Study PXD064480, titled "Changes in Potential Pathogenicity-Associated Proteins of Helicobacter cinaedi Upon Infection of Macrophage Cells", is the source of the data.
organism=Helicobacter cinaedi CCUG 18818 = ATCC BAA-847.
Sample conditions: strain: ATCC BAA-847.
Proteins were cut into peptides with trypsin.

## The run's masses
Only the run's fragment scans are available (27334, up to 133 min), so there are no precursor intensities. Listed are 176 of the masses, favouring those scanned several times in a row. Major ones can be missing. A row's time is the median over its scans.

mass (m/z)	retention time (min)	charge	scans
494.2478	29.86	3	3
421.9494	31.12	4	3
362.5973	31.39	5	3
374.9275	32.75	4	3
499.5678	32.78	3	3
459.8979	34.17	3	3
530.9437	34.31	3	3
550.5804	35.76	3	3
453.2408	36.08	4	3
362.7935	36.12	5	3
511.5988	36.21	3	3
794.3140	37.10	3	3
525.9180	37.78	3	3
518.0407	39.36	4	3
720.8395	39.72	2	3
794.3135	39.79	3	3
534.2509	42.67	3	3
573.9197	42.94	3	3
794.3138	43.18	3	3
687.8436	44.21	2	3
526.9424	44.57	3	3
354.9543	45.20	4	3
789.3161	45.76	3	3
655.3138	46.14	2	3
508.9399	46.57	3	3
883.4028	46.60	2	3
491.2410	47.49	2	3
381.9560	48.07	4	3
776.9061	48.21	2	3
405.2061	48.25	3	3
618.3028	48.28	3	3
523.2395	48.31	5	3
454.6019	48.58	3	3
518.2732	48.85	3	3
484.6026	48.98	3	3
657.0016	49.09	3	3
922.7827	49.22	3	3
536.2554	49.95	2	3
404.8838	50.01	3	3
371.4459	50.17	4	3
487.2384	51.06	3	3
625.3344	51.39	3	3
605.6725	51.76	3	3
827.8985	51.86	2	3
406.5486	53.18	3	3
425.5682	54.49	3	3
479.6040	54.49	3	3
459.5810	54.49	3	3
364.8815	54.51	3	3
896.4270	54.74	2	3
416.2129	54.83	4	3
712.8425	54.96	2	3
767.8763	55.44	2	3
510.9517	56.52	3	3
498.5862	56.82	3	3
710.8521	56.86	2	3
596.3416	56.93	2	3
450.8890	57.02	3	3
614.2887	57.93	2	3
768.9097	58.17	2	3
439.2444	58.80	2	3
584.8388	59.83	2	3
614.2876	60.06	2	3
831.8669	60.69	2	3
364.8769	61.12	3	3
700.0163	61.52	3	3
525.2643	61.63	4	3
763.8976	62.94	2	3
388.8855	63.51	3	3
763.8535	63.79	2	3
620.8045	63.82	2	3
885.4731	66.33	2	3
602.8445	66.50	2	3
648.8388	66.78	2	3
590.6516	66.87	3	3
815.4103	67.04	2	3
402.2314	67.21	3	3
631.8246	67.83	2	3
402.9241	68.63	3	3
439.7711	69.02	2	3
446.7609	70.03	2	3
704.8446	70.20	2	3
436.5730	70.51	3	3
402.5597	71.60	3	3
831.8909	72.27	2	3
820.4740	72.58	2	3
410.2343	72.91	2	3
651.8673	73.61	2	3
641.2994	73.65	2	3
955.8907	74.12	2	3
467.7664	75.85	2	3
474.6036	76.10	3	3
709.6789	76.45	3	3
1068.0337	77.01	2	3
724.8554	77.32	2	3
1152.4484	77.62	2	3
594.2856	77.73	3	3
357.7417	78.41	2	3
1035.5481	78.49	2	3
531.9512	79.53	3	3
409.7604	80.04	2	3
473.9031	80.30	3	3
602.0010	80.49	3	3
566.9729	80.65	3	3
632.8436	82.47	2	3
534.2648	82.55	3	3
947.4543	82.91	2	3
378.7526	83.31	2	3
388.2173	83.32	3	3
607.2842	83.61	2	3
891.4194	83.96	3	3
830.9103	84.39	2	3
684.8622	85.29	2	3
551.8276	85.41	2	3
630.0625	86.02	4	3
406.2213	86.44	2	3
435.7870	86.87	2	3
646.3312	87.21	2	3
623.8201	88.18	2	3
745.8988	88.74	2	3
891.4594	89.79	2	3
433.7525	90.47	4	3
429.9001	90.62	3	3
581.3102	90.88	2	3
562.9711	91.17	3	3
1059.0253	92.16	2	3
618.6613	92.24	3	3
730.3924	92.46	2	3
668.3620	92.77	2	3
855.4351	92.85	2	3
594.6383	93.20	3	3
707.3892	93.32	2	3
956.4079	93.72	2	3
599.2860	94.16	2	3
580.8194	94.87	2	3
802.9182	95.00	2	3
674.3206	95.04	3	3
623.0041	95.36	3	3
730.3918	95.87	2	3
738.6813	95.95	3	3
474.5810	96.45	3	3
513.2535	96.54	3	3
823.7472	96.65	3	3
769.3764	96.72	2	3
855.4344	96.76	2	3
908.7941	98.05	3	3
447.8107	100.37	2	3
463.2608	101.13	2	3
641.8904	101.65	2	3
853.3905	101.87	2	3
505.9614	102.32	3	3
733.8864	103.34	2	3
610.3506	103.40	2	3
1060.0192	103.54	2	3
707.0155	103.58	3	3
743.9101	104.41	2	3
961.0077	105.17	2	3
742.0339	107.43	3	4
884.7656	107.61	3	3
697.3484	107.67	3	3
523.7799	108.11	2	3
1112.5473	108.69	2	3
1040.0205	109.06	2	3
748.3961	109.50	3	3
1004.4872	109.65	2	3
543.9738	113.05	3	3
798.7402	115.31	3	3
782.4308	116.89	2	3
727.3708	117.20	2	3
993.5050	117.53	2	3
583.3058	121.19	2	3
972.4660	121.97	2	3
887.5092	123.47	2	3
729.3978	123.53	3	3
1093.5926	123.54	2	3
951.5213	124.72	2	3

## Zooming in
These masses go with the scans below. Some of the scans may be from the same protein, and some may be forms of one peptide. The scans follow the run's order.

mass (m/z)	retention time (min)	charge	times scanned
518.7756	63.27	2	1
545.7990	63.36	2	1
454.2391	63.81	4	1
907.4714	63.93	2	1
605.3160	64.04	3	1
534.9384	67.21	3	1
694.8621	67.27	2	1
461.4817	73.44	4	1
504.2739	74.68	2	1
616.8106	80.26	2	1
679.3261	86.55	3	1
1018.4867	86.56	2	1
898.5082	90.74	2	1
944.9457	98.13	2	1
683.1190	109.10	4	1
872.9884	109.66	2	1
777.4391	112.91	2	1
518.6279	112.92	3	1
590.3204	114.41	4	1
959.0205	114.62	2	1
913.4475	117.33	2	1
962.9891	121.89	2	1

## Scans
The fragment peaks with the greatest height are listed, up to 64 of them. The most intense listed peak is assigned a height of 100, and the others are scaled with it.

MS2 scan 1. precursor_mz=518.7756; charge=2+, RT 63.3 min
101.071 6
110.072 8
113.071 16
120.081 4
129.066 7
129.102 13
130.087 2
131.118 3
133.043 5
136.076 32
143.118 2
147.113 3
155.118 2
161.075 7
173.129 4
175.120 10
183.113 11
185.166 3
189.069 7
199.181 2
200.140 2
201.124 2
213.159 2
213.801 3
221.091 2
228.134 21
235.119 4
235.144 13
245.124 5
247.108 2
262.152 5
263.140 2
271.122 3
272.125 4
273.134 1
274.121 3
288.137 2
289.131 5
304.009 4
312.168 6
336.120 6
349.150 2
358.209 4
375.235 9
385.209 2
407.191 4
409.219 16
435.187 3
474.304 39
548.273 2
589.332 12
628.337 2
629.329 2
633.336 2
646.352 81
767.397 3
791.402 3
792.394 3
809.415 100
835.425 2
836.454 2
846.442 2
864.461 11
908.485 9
Matched peaks: 809.42 (y(7)); 646.35 (y(6)); 474.30 (y(4)); 136.08 (Y immonium); 228.13 (b(3)); 235.14 (int. VY-CO); 589.33 (y(5)); 183.11 (int. LS-H2O); 175.12 (y(1)); 375.24 (y(3)); 908.49 (y(8)); 129.07 (b(2)); 336.12 (int. YGD); 101.07 (a(2)); 245.12 (y(2)-NH3); 262.15 (y(2)); 173.13 (int. LS-CO); 358.21 (y(3)-NH3); 272.13 (int. GDV); 792.39 (y(7)-NH3); 791.40 (y(7)-H2O); 435.19 (int. VYGD); 185.17 (int. VL-CO); 263.14 (int. VY); 385.21 (int. GDVL); 221.09 (int. YG); 200.14 (a(3)); 628.34 (y(6)-H2O); 201.12 (int. LS); 629.33 (y(6)-NH3); 213.16 (int. VL)
Interpretation: GAVYGDVLSR
Posterior probability: 0.99
Also possible: none

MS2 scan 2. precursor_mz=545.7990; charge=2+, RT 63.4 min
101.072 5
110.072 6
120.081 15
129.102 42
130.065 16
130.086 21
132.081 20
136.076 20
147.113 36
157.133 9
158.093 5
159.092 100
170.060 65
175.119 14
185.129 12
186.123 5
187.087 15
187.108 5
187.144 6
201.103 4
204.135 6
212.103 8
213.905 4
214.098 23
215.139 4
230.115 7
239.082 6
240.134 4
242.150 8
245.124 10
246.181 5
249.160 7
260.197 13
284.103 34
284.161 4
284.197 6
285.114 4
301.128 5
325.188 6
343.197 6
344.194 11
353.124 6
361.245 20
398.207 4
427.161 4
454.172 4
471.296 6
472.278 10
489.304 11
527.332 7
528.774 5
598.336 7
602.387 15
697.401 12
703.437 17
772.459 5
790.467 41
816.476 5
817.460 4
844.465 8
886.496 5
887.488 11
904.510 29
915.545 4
Matched peaks: 159.09 (W immonium); 129.10 (y(1)-H2O); 790.47 (y(7)); 147.11 (y(1)); 284.10 (b(2)-NH3); 904.51 (y(8)); 130.09 (y(1)-NH3); 361.25 (y(3)); 703.44 (y(6)); 602.39 (y(5)); 260.20 (y(2)); 489.30 (y(4)); 887.49 (y(8)-NH3); 472.28 (y(4)-NH3); 212.10 (int. QT-H2O); 242.15 (int. LQ); 230.12 (int. QT); 343.20 (int. TLQ); 471.30 (y(4)-H2O); 325.19 (int. TLQ-H2O); 187.14 (int. TL-CO); 301.13 (b(2)); 886.50 (y(8)-H2O); 101.07 (Q immonium); 772.46 (y(7)-H2O); 215.14 (int. TL)
Interpretation: WNSTLQTLK
Posterior probability: 0.99
Also possible: none

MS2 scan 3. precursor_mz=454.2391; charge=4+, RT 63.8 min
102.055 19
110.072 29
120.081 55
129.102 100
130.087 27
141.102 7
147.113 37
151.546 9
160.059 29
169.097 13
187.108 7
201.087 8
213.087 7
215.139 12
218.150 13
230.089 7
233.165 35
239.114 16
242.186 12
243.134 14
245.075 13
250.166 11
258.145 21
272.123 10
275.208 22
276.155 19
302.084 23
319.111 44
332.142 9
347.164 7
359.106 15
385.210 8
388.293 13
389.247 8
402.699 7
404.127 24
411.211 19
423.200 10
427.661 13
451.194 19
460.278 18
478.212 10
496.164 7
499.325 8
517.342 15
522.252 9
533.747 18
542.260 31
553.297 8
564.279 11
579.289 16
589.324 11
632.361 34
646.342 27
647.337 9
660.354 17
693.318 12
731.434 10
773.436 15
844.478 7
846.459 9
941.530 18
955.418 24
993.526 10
Matched peaks: 129.10 (y(1)-H2O); 120.08 (F immonium); 147.11 (y(1)); 632.36 (y(5)); 542.26 (b(9)++); 110.07 (H immonium); 130.09 (y(1)-NH3); 275.21 (y(2)); 451.19 (int. PDTH); 411.21 (b(7)++); 102.06 (E immonium); 533.75 (b(9)-NH3++); 579.29 (b(5)); 517.34 (y(4)); 388.29 (y(3)); 693.32 (int. PDTHLE); 250.17 (y(4)-H2O++); 564.28 (int. PDTHL); 731.43 (y(6)); 993.53 (y(8)); 846.46 (y(7)); 499.33 (y(4)-H2O); 402.70 (b(7)-NH3++)
Interpretation: KPDTHLEFDVDELKK
Posterior probability: 0.99
Also possible: none

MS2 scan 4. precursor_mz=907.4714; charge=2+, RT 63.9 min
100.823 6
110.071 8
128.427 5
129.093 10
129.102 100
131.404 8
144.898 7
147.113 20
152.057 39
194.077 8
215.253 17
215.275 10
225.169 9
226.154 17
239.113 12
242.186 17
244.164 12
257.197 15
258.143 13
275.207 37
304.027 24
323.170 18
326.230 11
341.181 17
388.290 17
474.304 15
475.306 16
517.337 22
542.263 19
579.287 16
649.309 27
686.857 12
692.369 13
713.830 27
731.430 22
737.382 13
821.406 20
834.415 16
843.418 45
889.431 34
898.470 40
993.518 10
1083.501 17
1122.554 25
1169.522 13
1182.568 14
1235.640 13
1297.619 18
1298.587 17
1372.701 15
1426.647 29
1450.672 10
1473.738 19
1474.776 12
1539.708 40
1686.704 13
Same neutral mass as scan 3, at another charge and at about the same time. Shared peaks include that scan's b(5), b(9)++, y(1), y(2), y(3), y(4), y(6) and y(8).
Matched peaks: 129.10 (y(1)-H2O); 843.42 (y(14)++); 1539.71 (b(13)); 898.47 (p-H2O++); 275.21 (y(2)); 1426.65 (b(12)); 649.31 (b(11)++); 713.83 (b(12)++); 1122.55 (y(9)); 517.34 (y(4)); 731.43 (y(6)); 147.11 (y(1)); 821.41 (b(7)); 542.26 (b(9)++); 1473.74 (y(12)); 323.17 (b(3)-H2O); 1297.62 (b(11)); 1083.50 (b(9)); 388.29 (y(3)); 341.18 (b(3)); 242.19 (int. LK); 226.15 (b(2)); 579.29 (b(5)); 834.42 (b(14)++); 257.20 (y(2)-H2O); 1372.70 (y(11)); 1182.57 (b(10)); 1235.64 (y(10)); 692.37 (b(6)); 737.38 (y(12)++); 686.86 (y(11)++); 239.11 (int. TH); 993.52 (y(8)); 110.07 (H immonium)
Interpretation: KPDTHLEFDVDELKK
Posterior probability: 0.99
Also possible: none

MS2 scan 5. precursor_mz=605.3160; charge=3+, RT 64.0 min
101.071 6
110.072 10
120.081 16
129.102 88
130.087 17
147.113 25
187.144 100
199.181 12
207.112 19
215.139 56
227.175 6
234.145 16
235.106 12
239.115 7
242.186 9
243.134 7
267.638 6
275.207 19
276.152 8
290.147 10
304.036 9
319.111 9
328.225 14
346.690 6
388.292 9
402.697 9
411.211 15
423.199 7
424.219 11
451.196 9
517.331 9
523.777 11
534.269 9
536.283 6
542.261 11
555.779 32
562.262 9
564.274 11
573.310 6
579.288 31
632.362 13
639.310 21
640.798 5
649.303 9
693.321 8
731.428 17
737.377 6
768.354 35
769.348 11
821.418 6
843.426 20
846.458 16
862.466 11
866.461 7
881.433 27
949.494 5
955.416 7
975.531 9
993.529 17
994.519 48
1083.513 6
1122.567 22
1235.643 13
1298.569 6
The same neutral mass as scan 3, at another charge and at about the same time. Recurring here: scan 3's y(1), y(2), y(3), y(4), y(5), y(6), y(7) and y(8).
Matched peaks: 129.10 (y(1)-H2O); 579.29 (b(5)); 147.11 (y(1)); 1122.57 (y(9)); 843.43 (y(14)++); 275.21 (y(2)); 130.09 (y(1)-NH3); 993.53 (y(8)); 731.43 (y(6)); 846.46 (y(7)); 120.08 (F immonium); 411.21 (b(7)++); 632.36 (y(5)); 1235.64 (y(10)); 542.26 (b(9)++); 424.22 (b(4)-H2O); 564.27 (int. PDTHL); 290.15 (b(5)++); 110.07 (H immonium); 649.30 (b(11)++); 388.29 (y(3)); 517.33 (y(4)); 451.20 (int. PDTH); 402.70 (b(7)-NH3++); 562.26 (b(5)-NH3); 693.32 (int. PDTHLE); 821.42 (b(7)); 346.69 (b(6)++); 737.38 (y(12)++); 1083.51 (b(9)); 640.80 (b(11)-NH3++)
Interpretation: KPDTHLEFDVDELKK
Posterior probability: 0.99
Also possible: none

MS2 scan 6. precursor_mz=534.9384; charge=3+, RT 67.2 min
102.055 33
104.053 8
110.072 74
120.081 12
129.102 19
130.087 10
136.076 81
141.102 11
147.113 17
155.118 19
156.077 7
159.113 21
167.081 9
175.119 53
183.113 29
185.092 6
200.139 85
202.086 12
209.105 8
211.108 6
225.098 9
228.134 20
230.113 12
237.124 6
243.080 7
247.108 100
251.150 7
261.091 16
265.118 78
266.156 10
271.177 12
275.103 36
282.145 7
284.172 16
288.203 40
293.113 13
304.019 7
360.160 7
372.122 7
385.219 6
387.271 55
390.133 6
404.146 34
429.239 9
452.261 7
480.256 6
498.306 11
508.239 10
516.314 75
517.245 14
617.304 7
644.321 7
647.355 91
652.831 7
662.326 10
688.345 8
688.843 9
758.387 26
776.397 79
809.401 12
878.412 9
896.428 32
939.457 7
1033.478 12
Matched peaks: 200.14 (a(2)); 136.08 (Y immonium); 776.40 (b(8)-H2O); 110.07 (H immonium); 896.43 (y(7)); 228.13 (b(2)); 129.10 (y(1)-H2O); 147.11 (y(1)); 284.17 (y(2)); 517.25 (y(8)++); 1033.48 (y(8)); 120.08 (F immonium); 230.11 (int. AAS); 271.18 (a(3)); 809.40 (y(6)); 130.09 (y(1)-NH3); 662.33 (y(5)); 508.24 (y(8)-H2O++); 878.41 (y(7)-H2O); 688.84 (y(12)++ iso1); 688.35 (y(12)++); 652.83 (y(11)++); 644.32 (y(5)-H2O); 617.30 (y(10)++); 282.15 (b(3)-NH3); 385.22 (y(3)); 211.11 (b(2)-NH3)
Interpretation: NLAASLHSFYNTHK
Posterior probability: 0.99
Also possible: none
Probably mixed in: EYEMEVIR, charge 2, m/z 534.76; its peaks: 175.12 (y(1)); 288.20 (y(2)); 293.11 (b(2)); 387.27 (y(3)); 516.31 (y(4)); 647.36 (y(5)); 939.46 (y(7))

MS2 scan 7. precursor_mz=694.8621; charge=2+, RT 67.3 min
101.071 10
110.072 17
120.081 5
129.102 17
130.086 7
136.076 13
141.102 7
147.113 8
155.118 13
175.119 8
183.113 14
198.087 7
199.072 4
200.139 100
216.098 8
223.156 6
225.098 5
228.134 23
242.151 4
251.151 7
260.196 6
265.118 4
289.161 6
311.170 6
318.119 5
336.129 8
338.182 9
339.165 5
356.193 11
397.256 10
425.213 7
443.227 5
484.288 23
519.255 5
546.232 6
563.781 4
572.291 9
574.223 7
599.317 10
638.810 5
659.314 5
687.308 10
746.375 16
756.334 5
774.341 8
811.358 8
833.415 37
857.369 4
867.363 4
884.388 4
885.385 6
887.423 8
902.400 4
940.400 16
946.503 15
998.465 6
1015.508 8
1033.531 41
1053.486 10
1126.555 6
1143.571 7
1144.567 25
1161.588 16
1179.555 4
Matched peaks: 200.14 (a(2)); 1033.53 (y(9)); 833.42 (y(7)); 1144.57 (y(10)-NH3); 228.13 (b(2)); 484.29 (y(4)); 110.07 (H immonium); 129.10 (y(1)-H2O); 1161.59 (y(10)); 946.50 (y(8)); 356.19 (b(3)); 101.07 (Q immonium); 599.32 (y(5)); 397.26 (y(3)); 572.29 (y(10)-H2O++); 338.18 (b(3)-H2O); 147.11 (y(1)); 216.10 (int. QS); 887.42 (b(8)-H2O); 198.09 (int. QS-H2O); 251.15 (int. HI); 1143.57 (y(10)-H2O); 425.21 (b(4)-H2O); 130.09 (y(1)-NH3); 260.20 (y(2)); 223.16 (int. HI-CO); 339.17 (b(3)-NH3); 225.10 (int. SH); 443.23 (b(4)); 120.08 (F immonium); 242.15 (int. IQ)
Interpretation: NIQSLSFDSHIK
Posterior probability: 0.99
Also possible: none

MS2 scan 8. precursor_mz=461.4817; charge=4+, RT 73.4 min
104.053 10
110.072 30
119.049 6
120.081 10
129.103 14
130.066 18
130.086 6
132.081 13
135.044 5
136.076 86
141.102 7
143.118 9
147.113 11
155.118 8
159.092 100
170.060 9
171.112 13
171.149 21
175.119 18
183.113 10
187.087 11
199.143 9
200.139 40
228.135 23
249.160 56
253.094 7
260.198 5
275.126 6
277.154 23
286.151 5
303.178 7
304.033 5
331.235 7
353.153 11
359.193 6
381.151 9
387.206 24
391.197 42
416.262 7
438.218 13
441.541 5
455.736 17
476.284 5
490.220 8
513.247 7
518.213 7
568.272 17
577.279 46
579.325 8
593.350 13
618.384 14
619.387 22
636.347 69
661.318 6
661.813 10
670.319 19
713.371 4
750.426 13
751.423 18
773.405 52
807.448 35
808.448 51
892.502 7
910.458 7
Matched peaks: 159.09 (W immonium); 136.08 (Y immonium); 636.35 (y(5)); 249.16 (a(2)); 773.41 (y(6)); 577.28 (y(10)++); 391.20 (b(3)); 200.14 (int. IN-CO); 110.07 (H immonium); 387.21 (y(6)++); 277.15 (b(2)); 228.14 (int. IN); 670.32 (y(11)++); 175.12 (y(1)); 455.74 (y(7)++); 568.27 (y(10)-H2O++); 381.15 (int. GADH); 579.33 (y(4)); 303.18 (y(2)); 416.26 (y(3)); 253.09 (int. DH); 910.46 (y(7)); 513.25 (y(8)++); 275.13 (int. HH); 661.32 (y(11)-H2O++); 286.15 (y(2)-NH3)
Interpretation: YINIWGADHHGYIQR
Posterior probability: 0.99
Also possible: none

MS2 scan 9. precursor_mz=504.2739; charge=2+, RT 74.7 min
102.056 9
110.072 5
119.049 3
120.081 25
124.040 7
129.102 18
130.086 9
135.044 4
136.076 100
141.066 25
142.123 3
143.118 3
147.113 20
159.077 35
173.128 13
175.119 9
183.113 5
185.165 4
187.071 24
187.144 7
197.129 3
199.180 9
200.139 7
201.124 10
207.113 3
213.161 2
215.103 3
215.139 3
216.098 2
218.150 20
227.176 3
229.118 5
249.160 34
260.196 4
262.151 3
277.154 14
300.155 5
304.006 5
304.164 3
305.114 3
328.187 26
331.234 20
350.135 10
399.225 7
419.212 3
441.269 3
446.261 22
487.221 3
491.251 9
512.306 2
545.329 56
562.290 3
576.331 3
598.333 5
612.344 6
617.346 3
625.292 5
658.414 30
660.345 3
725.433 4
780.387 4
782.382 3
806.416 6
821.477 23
Matched peaks: 136.08 (Y immonium); 545.33 (y(5)); 159.08 (a(2)); 249.16 (int. YI-CO); 658.41 (y(6)); 328.19 (int. IVD); 187.07 (b(2)); 821.48 (y(7)); 446.26 (y(4)); 218.15 (y(2)); 331.23 (y(3)); 147.11 (y(1)); 129.10 (y(1)-H2O); 277.15 (int. YI); 201.12 (y(2)-NH3); 350.14 (b(3)); 130.09 (y(1)-NH3); 491.25 (int. YIVD); 102.06 (E immonium); 399.23 (int. VDLA); 200.14 (y(2)-H2O); 229.12 (int. DL); 300.16 (int. DLA); 185.17 (int. IV-CO); 215.10 (int. VD); 441.27 (int. IVDL); 562.29 (b(5)); 213.16 (int. IV)
Interpretation: GEYIVDLAK
Posterior probability: 0.99
Also possible: none

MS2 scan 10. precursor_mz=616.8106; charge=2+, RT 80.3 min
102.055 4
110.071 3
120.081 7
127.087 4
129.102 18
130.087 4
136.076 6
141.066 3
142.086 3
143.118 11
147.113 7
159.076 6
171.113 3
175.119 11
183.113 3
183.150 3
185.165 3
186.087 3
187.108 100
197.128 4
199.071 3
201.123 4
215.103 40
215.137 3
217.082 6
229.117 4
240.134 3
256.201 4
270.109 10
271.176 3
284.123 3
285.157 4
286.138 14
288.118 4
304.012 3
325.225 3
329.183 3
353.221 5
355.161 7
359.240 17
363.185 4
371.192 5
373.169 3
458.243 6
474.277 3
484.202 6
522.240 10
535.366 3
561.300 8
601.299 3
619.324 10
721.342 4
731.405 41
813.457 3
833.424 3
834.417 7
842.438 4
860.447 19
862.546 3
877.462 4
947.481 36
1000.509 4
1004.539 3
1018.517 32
Matched peaks: 187.11 (a(2)); 731.41 (y(7)); 215.10 (b(2)); 947.48 (y(9)); 1018.52 (y(10)); 860.45 (y(8)); 359.24 (y(3)); 286.14 (b(3)); 175.12 (y(1)); 143.12 (int. VA-CO); 270.11 (int. ASE-H2O); 561.30 (y(5)); 355.16 (b(4)-H2O); 159.08 (int. AS); 484.20 (b(5)-H2O); 217.08 (int. SE); 102.06 (E immonium); 1000.51 (y(10)-H2O); 842.44 (y(8)-H2O); 288.12 (int. ASE); 141.07 (int. AS-H2O); 199.07 (int. SE-H2O); 373.17 (b(4)); 171.11 (int. VA); 601.30 (y(6)-NH3); 271.18 (y(2)-NH3)
Interpretation: DVASEIGSDALR
Posterior probability: 0.99
Also possible: none

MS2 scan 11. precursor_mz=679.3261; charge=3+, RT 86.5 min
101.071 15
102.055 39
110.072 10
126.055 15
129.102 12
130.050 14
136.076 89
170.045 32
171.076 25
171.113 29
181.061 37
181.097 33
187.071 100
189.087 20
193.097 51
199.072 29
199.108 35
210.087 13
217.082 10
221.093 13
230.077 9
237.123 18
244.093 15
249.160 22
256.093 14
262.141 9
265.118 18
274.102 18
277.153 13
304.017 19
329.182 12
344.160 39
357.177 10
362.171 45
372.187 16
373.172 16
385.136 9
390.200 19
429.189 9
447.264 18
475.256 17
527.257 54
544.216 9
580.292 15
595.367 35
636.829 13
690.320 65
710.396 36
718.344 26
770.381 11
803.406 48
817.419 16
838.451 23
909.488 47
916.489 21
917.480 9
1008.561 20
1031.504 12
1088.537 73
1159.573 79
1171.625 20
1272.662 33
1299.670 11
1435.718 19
Matched peaks: 187.07 (int. GE); 136.08 (Y immonium); 1159.57 (y(10)); 1088.54 (y(9)); 690.32 (y(5)); 527.26 (y(4)); 803.41 (y(6)); 362.17 (int. PTY); 102.06 (a(1)); 344.16 (int. PTY-H2O); 199.11 (int. PT); 181.10 (int. PT-H2O); 1272.66 (y(11)); 171.11 (int. PT-CO); 199.07 (b(2)-H2O); 249.16 (int. YL-CO); 916.49 (y(7)); 189.09 (a(2)); 1435.72 (y(12)); 390.20 (y(3)); 237.12 (int. TY-CO); 265.12 (int. TY); 274.10 (b(3)); 475.26 (int. PTYL); 373.17 (y(3)-NH3); 817.42 (y(14)++); 372.19 (y(3)-H2O); 244.09 (int. QD); 580.29 (y(10)++); 101.07 (Q immonium); 256.09 (b(3)-H2O); 636.83 (y(11)++); 277.15 (int. YL); 1031.50 (y(8)); 129.10 (y(1)-H2O); 357.18 (int. LAGD); 110.07 (H immonium); 217.08 (b(2)); 544.22 (int. YHQD); 429.19 (int. YHQ); 262.14 (y(2)); 385.14 (b(4)-H2O)
Interpretation: ESGEPTYLAGDIIYHQDK
Posterior probability: 0.99
Also possible: none

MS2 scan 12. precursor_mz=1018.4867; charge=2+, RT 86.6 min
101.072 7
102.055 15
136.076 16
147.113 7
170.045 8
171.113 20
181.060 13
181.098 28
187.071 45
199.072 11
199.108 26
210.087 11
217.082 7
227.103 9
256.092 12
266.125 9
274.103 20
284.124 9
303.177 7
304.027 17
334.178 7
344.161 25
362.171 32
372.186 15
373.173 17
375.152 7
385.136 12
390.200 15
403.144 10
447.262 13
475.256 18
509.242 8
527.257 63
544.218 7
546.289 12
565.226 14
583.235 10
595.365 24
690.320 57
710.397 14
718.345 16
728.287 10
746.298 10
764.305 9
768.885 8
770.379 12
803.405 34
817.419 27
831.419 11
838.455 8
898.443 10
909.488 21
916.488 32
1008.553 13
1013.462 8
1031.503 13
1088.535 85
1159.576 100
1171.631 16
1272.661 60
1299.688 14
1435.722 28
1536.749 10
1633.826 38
Same neutral mass as scan 11, at another charge and at about the same time. The peaks in common include scan 11's y(6), y(7), y(8), y(9), y(10), y(11), y(12) and y(14)++.
Matched peaks: 1159.58 (y(10)); 1088.54 (y(9)); 527.26 (y(4)); 1272.66 (y(11)); 690.32 (y(5)); 187.07 (int. GE); 1633.83 (y(14)); 803.41 (y(6)); 362.17 (int. PTY); 916.49 (y(7)); 1435.72 (y(12)); 181.10 (int. PT-H2O); 817.42 (y(14)++); 199.11 (int. PT); 344.16 (int. PTY-H2O); 274.10 (b(3)); 171.11 (int. PT-CO); 475.26 (int. PTYL); 373.17 (y(3)-NH3); 136.08 (Y immonium); 390.20 (y(3)); 372.19 (y(3)-H2O); 102.06 (a(1)); 1031.50 (y(8)); 546.29 (int. PTYLA); 256.09 (b(3)-H2O); 385.14 (b(4)-H2O); 199.07 (b(2)-H2O); 403.14 (b(4)); 746.30 (b(7)-H2O); 583.24 (b(6)-H2O); 227.10 (int. EP); 764.31 (b(7)); 266.13 (int. HQ); 284.12 (int. GEP); 509.24 (y(4)-H2O); 768.89 (y(13)++); 101.07 (Q immonium); 375.15 (a(4)); 544.22 (int. YHQD); 217.08 (b(2)); 147.11 (y(1))
Interpretation: ESGEPTYLAGDIIYHQDK
Posterior probability: 0.99
Also possible: none

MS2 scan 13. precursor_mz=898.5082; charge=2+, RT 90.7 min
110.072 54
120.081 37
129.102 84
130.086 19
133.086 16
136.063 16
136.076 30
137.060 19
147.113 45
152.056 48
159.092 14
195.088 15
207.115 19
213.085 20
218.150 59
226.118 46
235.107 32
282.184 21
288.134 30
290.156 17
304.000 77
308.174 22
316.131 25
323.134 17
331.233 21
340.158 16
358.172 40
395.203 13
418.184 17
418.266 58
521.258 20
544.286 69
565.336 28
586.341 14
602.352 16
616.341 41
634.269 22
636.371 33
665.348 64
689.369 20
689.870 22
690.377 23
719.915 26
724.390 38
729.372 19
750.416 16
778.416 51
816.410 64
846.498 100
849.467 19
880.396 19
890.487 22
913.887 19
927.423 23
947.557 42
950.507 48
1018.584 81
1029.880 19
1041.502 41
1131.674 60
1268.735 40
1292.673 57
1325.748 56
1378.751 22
Matched peaks: 846.50 (y(8)); 129.10 (y(1)-H2O); 1018.58 (y(10)); 665.35 (b(6)); 1131.67 (y(11)); 218.15 (y(2)); 418.27 (y(4)); 1325.75 (y(13)); 110.07 (H immonium); 778.42 (b(7)); 950.51 (b(9)); 226.12 (b(2)-NH3); 147.11 (y(1)); 947.56 (y(9)); 616.34 (b(12)++); 1268.74 (y(12)); 358.17 (b(3)); 724.39 (b(14)-H2O++); 120.08 (F immonium); 636.37 (y(6)); 235.11 (int. FS); 565.34 (y(5)); 719.92 (y(14)++); 690.38 (b(13)++ iso1); 1378.75 (b(13)); 689.87 (b(13)++); 308.17 (int. LGH); 331.23 (y(3)); 207.12 (int. FS-CO); 130.09 (y(1)-NH3); 849.47 (b(8)); 340.16 (b(3)-H2O); 195.09 (int. GH)
Interpretation: NKDLGHLATPLAFSLAK
Posterior probability: 0.99
Also possible: none

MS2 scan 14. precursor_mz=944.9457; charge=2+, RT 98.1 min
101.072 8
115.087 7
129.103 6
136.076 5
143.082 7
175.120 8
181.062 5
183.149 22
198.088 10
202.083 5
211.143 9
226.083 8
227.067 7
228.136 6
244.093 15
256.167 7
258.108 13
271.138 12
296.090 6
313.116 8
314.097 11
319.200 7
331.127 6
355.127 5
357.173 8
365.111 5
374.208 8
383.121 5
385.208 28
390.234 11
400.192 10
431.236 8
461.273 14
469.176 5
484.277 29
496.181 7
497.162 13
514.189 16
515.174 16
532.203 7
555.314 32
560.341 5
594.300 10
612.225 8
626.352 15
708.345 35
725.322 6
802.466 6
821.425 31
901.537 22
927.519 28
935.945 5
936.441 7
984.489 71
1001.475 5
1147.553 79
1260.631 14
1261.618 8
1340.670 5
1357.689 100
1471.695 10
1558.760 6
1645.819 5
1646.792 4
Matched peaks: 1357.69 (y(11)); 1147.55 (y(9)); 984.49 (y(8)); 708.35 (y(6)); 821.43 (y(7)); 183.15 (int. PI-CO); 515.17 (b(5)-NH3); 514.19 (b(5)-H2O); 244.09 (b(2)); 1260.63 (y(10)); 314.10 (b(3)-NH3); 594.30 (y(5)); 211.14 (int. PI); 374.21 (int. PIY); 612.23 (b(6)-NH3); 431.24 (y(4)); 175.12 (y(1)); 101.07 (a(1)); 313.12 (b(3)-H2O); 226.08 (b(2)-H2O); 532.20 (b(5)); 227.07 (b(2)-NH3); 936.44 (p-NH3++); 228.14 (int. IN); 331.13 (b(3)); 1558.76 (y(13)); 136.08 (Y immonium); 202.08 (int. SN); 1645.82 (y(14)); 935.95 (p-H2O++); 1340.67 (y(11)-NH3)
Interpretation: QDSSNPIYYINYANAR
Posterior probability: 0.99
Also possible: none

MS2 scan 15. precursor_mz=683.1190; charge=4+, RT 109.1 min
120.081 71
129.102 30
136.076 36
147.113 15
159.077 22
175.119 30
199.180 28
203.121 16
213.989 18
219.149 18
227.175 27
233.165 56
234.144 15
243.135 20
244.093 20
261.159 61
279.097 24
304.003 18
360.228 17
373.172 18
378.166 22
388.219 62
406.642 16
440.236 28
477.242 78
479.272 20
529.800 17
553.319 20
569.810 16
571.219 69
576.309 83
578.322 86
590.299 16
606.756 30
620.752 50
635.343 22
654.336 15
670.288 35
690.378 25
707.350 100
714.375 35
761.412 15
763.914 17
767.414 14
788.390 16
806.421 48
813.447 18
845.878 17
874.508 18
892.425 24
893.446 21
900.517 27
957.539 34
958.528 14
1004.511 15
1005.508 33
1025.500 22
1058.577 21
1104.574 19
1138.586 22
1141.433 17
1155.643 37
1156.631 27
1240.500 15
Matched peaks: 578.32 (y(11)++); 120.08 (F immonium); 1155.64 (y(11)); 714.38 (y(14)++); 957.54 (y(9)); 175.12 (y(1)); 440.24 (y(4)); 900.52 (y(8)); 690.38 (y(6)); 635.34 (y(12)++); 1058.58 (y(10)); 893.45 (y(17)-NH3++); 479.27 (y(9)++); 553.32 (y(5)); 813.45 (b(7)); 529.80 (y(10)++); 763.91 (y(15)++); 569.81 (y(11)-NH3++)
Interpretation: QNKESILLEFVSANPTGPLHIGHAR selected as M+1
Posterior probability: 0.98
Also possible: none

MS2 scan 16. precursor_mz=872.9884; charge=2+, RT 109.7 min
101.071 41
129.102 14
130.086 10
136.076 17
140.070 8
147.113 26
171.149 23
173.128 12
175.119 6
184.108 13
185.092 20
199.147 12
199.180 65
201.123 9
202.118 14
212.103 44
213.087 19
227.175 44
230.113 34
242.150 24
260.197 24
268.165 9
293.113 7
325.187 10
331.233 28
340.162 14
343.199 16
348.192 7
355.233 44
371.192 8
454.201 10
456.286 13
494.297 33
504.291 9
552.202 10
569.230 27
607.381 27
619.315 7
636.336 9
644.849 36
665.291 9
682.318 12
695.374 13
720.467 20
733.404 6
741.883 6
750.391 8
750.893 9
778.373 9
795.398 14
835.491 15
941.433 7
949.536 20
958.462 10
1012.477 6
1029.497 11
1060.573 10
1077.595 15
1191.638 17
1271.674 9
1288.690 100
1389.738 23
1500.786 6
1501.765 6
Matched peaks: 1288.69 (y(11)); 199.18 (a(2)); 212.10 (int. PN); 355.23 (b(3)); 227.18 (b(2)); 101.07 (Q immonium); 644.85 (y(11)++); 230.11 (int. QT); 494.30 (y(4)); 331.23 (y(3)); 607.38 (y(5)); 569.23 (int. PNQND); 147.11 (y(1)); 242.15 (int. LQ); 260.20 (y(2)); 1389.74 (y(12)); 949.54 (y(8)); 720.47 (y(6)); 1191.64 (y(10)); 136.08 (Y immonium); 343.20 (int. LQT); 1077.60 (y(9)); 835.49 (y(7)); 340.16 (int. PNQ); 202.12 (int. QT-CO); 129.10 (y(1)-H2O); 695.37 (y(12)++); 184.11 (int. PN-CO); 456.29 (b(4)); 682.32 (int. PNQNDI); 1060.57 (y(9)-NH3); 130.09 (y(1)-NH3); 325.19 (int. LQT-H2O); 1271.67 (y(11)-NH3); 636.34 (y(11)-NH3++); 750.89 (y(13)-NH3++); 750.39 (y(13)-H2O++); 348.19 (int. LYA)
Interpretation: ILQTPNQNDILYALK selected as M+1
Posterior probability: 0.99
Also possible: none

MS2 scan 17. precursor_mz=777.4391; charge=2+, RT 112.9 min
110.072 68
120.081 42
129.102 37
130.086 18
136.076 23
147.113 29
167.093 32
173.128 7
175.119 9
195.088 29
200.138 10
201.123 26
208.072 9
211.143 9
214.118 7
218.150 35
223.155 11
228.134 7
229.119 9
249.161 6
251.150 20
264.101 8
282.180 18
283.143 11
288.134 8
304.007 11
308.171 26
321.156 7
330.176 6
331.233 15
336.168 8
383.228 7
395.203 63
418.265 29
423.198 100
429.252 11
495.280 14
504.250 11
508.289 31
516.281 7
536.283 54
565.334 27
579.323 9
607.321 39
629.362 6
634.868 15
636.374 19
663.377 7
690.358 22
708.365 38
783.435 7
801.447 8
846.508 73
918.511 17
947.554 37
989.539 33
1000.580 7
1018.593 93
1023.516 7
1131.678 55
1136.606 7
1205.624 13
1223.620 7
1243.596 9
Relative to scan 13, this peptide measures about 242.14 Da lighter. The peaks in common include scan 13's y(3), y(4), y(5), y(6), y(8), y(9), y(10) and y(11). Shifted by that mass, divided by the ion's charge: that scan's b(7) to 536.28 (b(5) here), b(8) to 607.32 (b(6) here), b(9) to 708.37 (b(7) here), b(12)++ to 495.28 (b(10)++ here), b(13) to 1136.61 (b(11) here).
Matched peaks: 423.20 (b(4)); 1018.59 (y(10)); 846.51 (y(8)); 110.07 (H immonium); 395.20 (a(4)); 1131.68 (y(11)); 536.28 (b(5)); 120.08 (F immonium); 607.32 (b(6)); 708.37 (b(7)); 129.10 (y(1)-H2O); 947.55 (y(9)); 218.15 (y(2)); 989.54 (b(10)); 167.09 (int. GH-CO); 508.29 (a(5)); 195.09 (int. GH); 418.27 (y(4)); 147.11 (y(1)); 565.33 (y(5)); 308.17 (int. LGH); 201.12 (a(2)); 690.36 (b(7)-H2O); 251.15 (int. HL); 636.37 (y(6)); 130.09 (y(1)-NH3); 282.18 (int. PLA); 918.51 (b(9)); 331.23 (y(3)); 634.87 (y(12)++); 495.28 (b(10)++); 1205.62 (b(12)-H2O); 429.25 (int. PLAF); 223.16 (int. HL-CO); 200.14 (y(2)-H2O); 579.32 (a(6)); 211.14 (int. PL); 229.12 (b(2)); 1000.58 (y(10)-H2O); 516.28 (int. PLAFS); 663.38 (y(13)++); 1136.61 (b(11)); 383.23 (int. LATP); 629.36 (int. PLAFSL)
Interpretation: DLGHLATPLAFSLAK
Posterior probability: 0.99
Also possible: none

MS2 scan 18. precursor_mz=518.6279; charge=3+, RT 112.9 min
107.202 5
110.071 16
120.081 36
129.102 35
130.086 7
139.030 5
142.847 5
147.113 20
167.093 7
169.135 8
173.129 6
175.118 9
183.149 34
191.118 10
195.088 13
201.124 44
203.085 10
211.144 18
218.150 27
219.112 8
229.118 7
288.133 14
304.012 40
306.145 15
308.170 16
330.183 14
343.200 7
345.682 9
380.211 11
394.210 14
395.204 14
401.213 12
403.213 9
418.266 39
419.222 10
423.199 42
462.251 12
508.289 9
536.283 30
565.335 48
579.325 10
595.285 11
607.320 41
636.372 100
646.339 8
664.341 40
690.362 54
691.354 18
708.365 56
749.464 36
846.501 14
The same neutral mass as scan 17, in a different charge state and at about the same time. Shared peaks include scan 17's b(6), b(7), y(1), y(2), y(4), y(5), y(6) and y(8).
Matched peaks: 636.37 (y(6)); 708.37 (b(7)); 690.36 (b(7)-H2O); 565.34 (y(5)); 201.12 (a(2)); 423.20 (b(4)); 607.32 (b(6)); 418.27 (y(4)); 120.08 (F immonium); 129.10 (y(1)-H2O); 183.15 (int. PL-CO); 536.28 (b(5)); 218.15 (y(2)); 147.11 (y(1)); 211.14 (int. PL); 110.07 (H immonium); 308.17 (int. LGH); 306.15 (int. AFS); 288.13 (int. AFS-H2O); 395.20 (a(4)); 394.21 (b(8)-H2O++); 846.50 (y(8)); 195.09 (int. GH); 191.12 (int. AF-CO); 579.33 (a(6)); 508.29 (a(5)); 403.21 (b(8)++); 345.68 (b(7)-H2O++); 219.11 (int. AF); 130.09 (y(1)-NH3); 229.12 (b(2)); 167.09 (int. GH-CO)
Interpretation: DLGHLATPLAFSLAK
Posterior probability: 0.99
Also possible: none

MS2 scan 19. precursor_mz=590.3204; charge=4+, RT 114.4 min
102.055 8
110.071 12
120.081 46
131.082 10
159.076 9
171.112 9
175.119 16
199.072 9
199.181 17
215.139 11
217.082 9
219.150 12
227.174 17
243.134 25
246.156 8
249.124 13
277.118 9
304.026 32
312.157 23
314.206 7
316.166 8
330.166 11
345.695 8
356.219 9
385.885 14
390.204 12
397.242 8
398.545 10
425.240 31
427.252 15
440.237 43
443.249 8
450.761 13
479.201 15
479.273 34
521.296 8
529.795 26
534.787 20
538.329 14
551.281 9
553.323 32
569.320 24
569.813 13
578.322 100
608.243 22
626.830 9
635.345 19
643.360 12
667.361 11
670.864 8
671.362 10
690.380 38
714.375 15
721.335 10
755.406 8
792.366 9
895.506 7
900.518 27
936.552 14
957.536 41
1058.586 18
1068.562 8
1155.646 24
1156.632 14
Matched peaks: 578.32 (y(11)++); 120.08 (F immonium); 440.24 (y(4)); 957.54 (y(9)); 690.38 (y(6)); 479.27 (y(9)++); 553.32 (y(5)); 425.24 (b(4)-H2O); 900.52 (y(8)); 529.80 (y(10)++); 243.13 (int. LE); 1155.65 (y(11)); 569.32 (y(11)-H2O++); 312.16 (b(3)-H2O); 635.35 (y(12)++); 1058.59 (y(10)); 199.18 (int. IL-CO); 227.17 (int. IL); 175.12 (y(1)); 714.38 (y(14)++); 385.89 (y(11)+++); 538.33 (b(5)-H2O); 450.76 (y(8)++); 569.81 (y(11)-NH3++); 249.12 (int. EF-CO); 110.07 (H immonium); 390.20 (int. LEF); 667.36 (b(6)-H2O); 330.17 (b(3)); 215.14 (int. LE-CO); 131.08 (int. SA-CO); 671.36 (y(13)++ iso1); 159.08 (int. SA); 217.08 (b(2)); 277.12 (int. EF); 199.07 (b(2)-H2O); 356.22 (int. LLE); 171.11 (int. IG); 626.83 (y(12)-NH3++); 443.25 (b(4)); 670.86 (y(13)++); 345.70 (y(6)++); 755.41 (y(15)-NH3++); 246.16 (y(2)); 102.06 (a(1)); 314.21 (int. SIL)
Interpretation: ESILLEFVSANPTGPLHIGHAR
Posterior probability: 0.99
Also possible: none

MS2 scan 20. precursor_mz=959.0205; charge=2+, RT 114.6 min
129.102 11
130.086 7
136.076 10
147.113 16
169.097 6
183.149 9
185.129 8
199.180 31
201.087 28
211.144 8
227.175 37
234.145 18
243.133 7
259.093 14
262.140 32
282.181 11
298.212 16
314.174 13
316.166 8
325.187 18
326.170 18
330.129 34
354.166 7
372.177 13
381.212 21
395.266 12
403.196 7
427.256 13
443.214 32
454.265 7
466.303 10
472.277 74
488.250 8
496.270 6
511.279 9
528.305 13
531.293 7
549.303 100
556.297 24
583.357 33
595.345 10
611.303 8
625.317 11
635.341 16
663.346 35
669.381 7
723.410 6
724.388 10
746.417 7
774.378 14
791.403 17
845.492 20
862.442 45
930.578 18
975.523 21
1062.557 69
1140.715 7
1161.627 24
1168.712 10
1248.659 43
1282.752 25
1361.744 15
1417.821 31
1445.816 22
Matched peaks: 549.30 (y(5)); 1062.56 (y(10)); 862.44 (y(8)); 1248.66 (y(12)); 227.18 (b(2)); 663.35 (y(6)); 330.13 (int. AEE); 443.21 (int. LAEE); 199.18 (a(2)); 201.09 (int. AE); 1161.63 (y(11)); 556.30 (b(5)); 381.21 (y(3)); 975.52 (y(9)); 234.15 (y(2)); 791.40 (y(7)); 298.21 (b(3)); 147.11 (y(1)); 1361.74 (y(13)); 259.09 (int. EE); 774.38 (y(7)-NH3); 427.26 (b(4)); 528.31 (a(5)); 372.18 (int. EEL); 129.10 (y(1)-H2O); 185.13 (int. LA); 316.17 (int. PAF); 669.38 (b(6)); 354.17 (int. EEL-H2O); 531.29 (y(5)-H2O); 130.09 (y(1)-NH3); 403.20 (int. PAFS); 243.13 (int. EL); 169.10 (int. PA)
Interpretation: LLAEELSVSLAQNPAFSK
Posterior probability: 0.99
Also possible: none
Probably mixed in: RLVVDYVLPLNYPLDK, charge 2, m/z 959.05; its peaks: 262.14 (y(2)); 472.28 (y(4)); 583.36 (b(5)); 635.34 (y(5)); 746.42 (b(6)); 845.49 (b(7)); 1168.71 (b(10)); 1282.75 (b(11)); 1445.82 (b(12))

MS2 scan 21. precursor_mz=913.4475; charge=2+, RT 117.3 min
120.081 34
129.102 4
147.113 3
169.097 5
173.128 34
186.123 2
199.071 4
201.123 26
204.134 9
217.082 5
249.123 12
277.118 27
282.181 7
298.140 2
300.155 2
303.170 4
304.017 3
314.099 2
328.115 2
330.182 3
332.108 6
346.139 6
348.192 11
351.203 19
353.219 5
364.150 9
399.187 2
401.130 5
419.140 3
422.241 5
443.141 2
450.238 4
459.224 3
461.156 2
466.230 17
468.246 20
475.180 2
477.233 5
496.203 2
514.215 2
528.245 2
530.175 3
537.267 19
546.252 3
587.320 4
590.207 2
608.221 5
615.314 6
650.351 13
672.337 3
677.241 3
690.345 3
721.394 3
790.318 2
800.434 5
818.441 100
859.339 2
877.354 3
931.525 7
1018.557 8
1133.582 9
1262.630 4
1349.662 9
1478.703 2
Matched peaks: 818.44 (y(8)); 173.13 (a(2)); 120.08 (F immonium); 277.12 (int. FE); 201.12 (b(2)); 468.25 (int. PALAD); 537.27 (y(5)); 351.20 (y(3)); 466.23 (y(4)); 650.35 (y(6)); 249.12 (int. FE-CO); 348.19 (b(3)); 1133.58 (y(11)); 1349.66 (y(13)); 204.13 (y(2)); 364.15 (int. FES); 1018.56 (y(10)); 282.18 (int. IPA); 931.53 (y(9)); 346.14 (int. FES-H2O); 332.11 (int. SED); 615.31 (int. PALADF); 169.10 (int. PA); 800.43 (y(8)-H2O); 217.08 (int. ES); 477.23 (b(4)); 353.22 (int. PALA); 1262.63 (y(12)); 129.10 (y(1)-H2O); 199.07 (int. ES-H2O); 721.39 (y(7)); 147.11 (y(1)); 459.22 (b(4)-H2O); 546.25 (b(5)-H2O); 330.18 (b(3)-H2O); 419.14 (int. SEDS); 877.35 (b(8)-H2O); 186.12 (y(2)-H2O); 314.10 (int. SED-H2O); 1478.70 (y(14)); 300.16 (int. LAD); 790.32 (b(7)-H2O)
Interpretation: SIFESEDSIPALADFGK
Posterior probability: 0.99
Also possible: none

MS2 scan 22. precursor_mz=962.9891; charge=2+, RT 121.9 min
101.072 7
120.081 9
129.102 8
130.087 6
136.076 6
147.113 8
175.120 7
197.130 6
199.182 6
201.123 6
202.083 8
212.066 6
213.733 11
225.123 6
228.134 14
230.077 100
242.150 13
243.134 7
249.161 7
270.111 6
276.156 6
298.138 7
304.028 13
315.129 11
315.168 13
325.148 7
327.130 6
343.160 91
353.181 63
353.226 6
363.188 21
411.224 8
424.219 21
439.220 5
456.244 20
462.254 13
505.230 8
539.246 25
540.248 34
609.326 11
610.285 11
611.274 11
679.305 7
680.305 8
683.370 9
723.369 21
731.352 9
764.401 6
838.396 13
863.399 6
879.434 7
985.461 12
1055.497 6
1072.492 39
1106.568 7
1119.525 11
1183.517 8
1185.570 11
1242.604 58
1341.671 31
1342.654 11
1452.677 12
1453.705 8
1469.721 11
Matched peaks: 230.08 (b(2)); 343.16 (b(3)); 1242.60 (y(11)); 1072.49 (y(9)); 1341.67 (y(12)); 363.19 (y(3)); 723.37 (y(6)); 456.24 (b(4)); 228.13 (int. NL); 838.40 (y(7)); 462.25 (y(4)); 315.17 (a(3)); 242.15 (int. LQ); 1452.68 (y(13)-NH3); 985.46 (y(8)); 1469.72 (y(13)); 609.33 (y(5)); 1185.57 (y(10)); 120.08 (F immonium); 683.37 (b(6)); 202.08 (a(2)); 147.11 (y(1)); 129.10 (y(1)-H2O); 101.07 (Q immonium); 325.15 (b(3)-H2O); 201.12 (int. IS); 130.09 (y(1)-NH3); 212.07 (b(2)-H2O); 276.16 (y(2)); 439.22 (b(4)-NH3)
Interpretation: DNLLQVGISFDNFVSEK
Posterior probability: 0.99
Also possible: none

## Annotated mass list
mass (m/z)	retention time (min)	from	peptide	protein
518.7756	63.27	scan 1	GAVYGDVLSR	argS
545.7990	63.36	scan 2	WNSTLQTLK	argS
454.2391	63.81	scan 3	KPDTHLEFDVDELKK	argS
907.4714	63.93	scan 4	KPDTHLEFDVDELKK	argS
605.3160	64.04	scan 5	KPDTHLEFDVDELKK	argS
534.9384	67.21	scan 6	NLAASLHSFYNTHK	argS
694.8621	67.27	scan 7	NIQSLSFDSHIK	argS
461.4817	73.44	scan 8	YINIWGADHHGYIQR	argS
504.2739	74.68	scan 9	GEYIVDLAK	argS
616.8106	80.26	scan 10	DVASEIGSDALR	argS
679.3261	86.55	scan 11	ESGEPTYLAGDIIYHQDK	argS
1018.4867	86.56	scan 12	ESGEPTYLAGDIIYHQDK	argS
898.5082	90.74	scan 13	NKDLGHLATPLAFSLAK	argS
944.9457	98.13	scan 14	QDSSNPIYYINYANAR	argS
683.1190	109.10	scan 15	QNKESILLEFVSANPTGPLHIGHAR selected as M+1	argS
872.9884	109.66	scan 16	ILQTPNQNDILYALK selected as M+1	argS
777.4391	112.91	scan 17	DLGHLATPLAFSLAK	argS
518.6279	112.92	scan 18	DLGHLATPLAFSLAK	argS
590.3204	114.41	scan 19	ESILLEFVSANPTGPLHIGHAR	argS
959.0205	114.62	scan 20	LLAEELSVSLAQNPAFSK	argS
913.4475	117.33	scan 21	SIFESEDSIPALADFGK	argS
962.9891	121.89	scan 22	DNLLQVGISFDNFVSEK	argS

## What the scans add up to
- Scans 1, 2, 3, 4, 5, 6, 7, 8, 9, 10, 11, 12, 13, 14, 15, 16, 17, 18, 19, 20, 21 and 22: 18 peptides of Arginine--tRNA ligase (argS, A0ABN0B8T1). These scans cover residues 28-44, 52-69, 101-135, 186-194, 203-219, 228-244, 250-258, 288-305, 313-327, 373-384, 391-421, 439-450 and 485-513 of its 534 residues.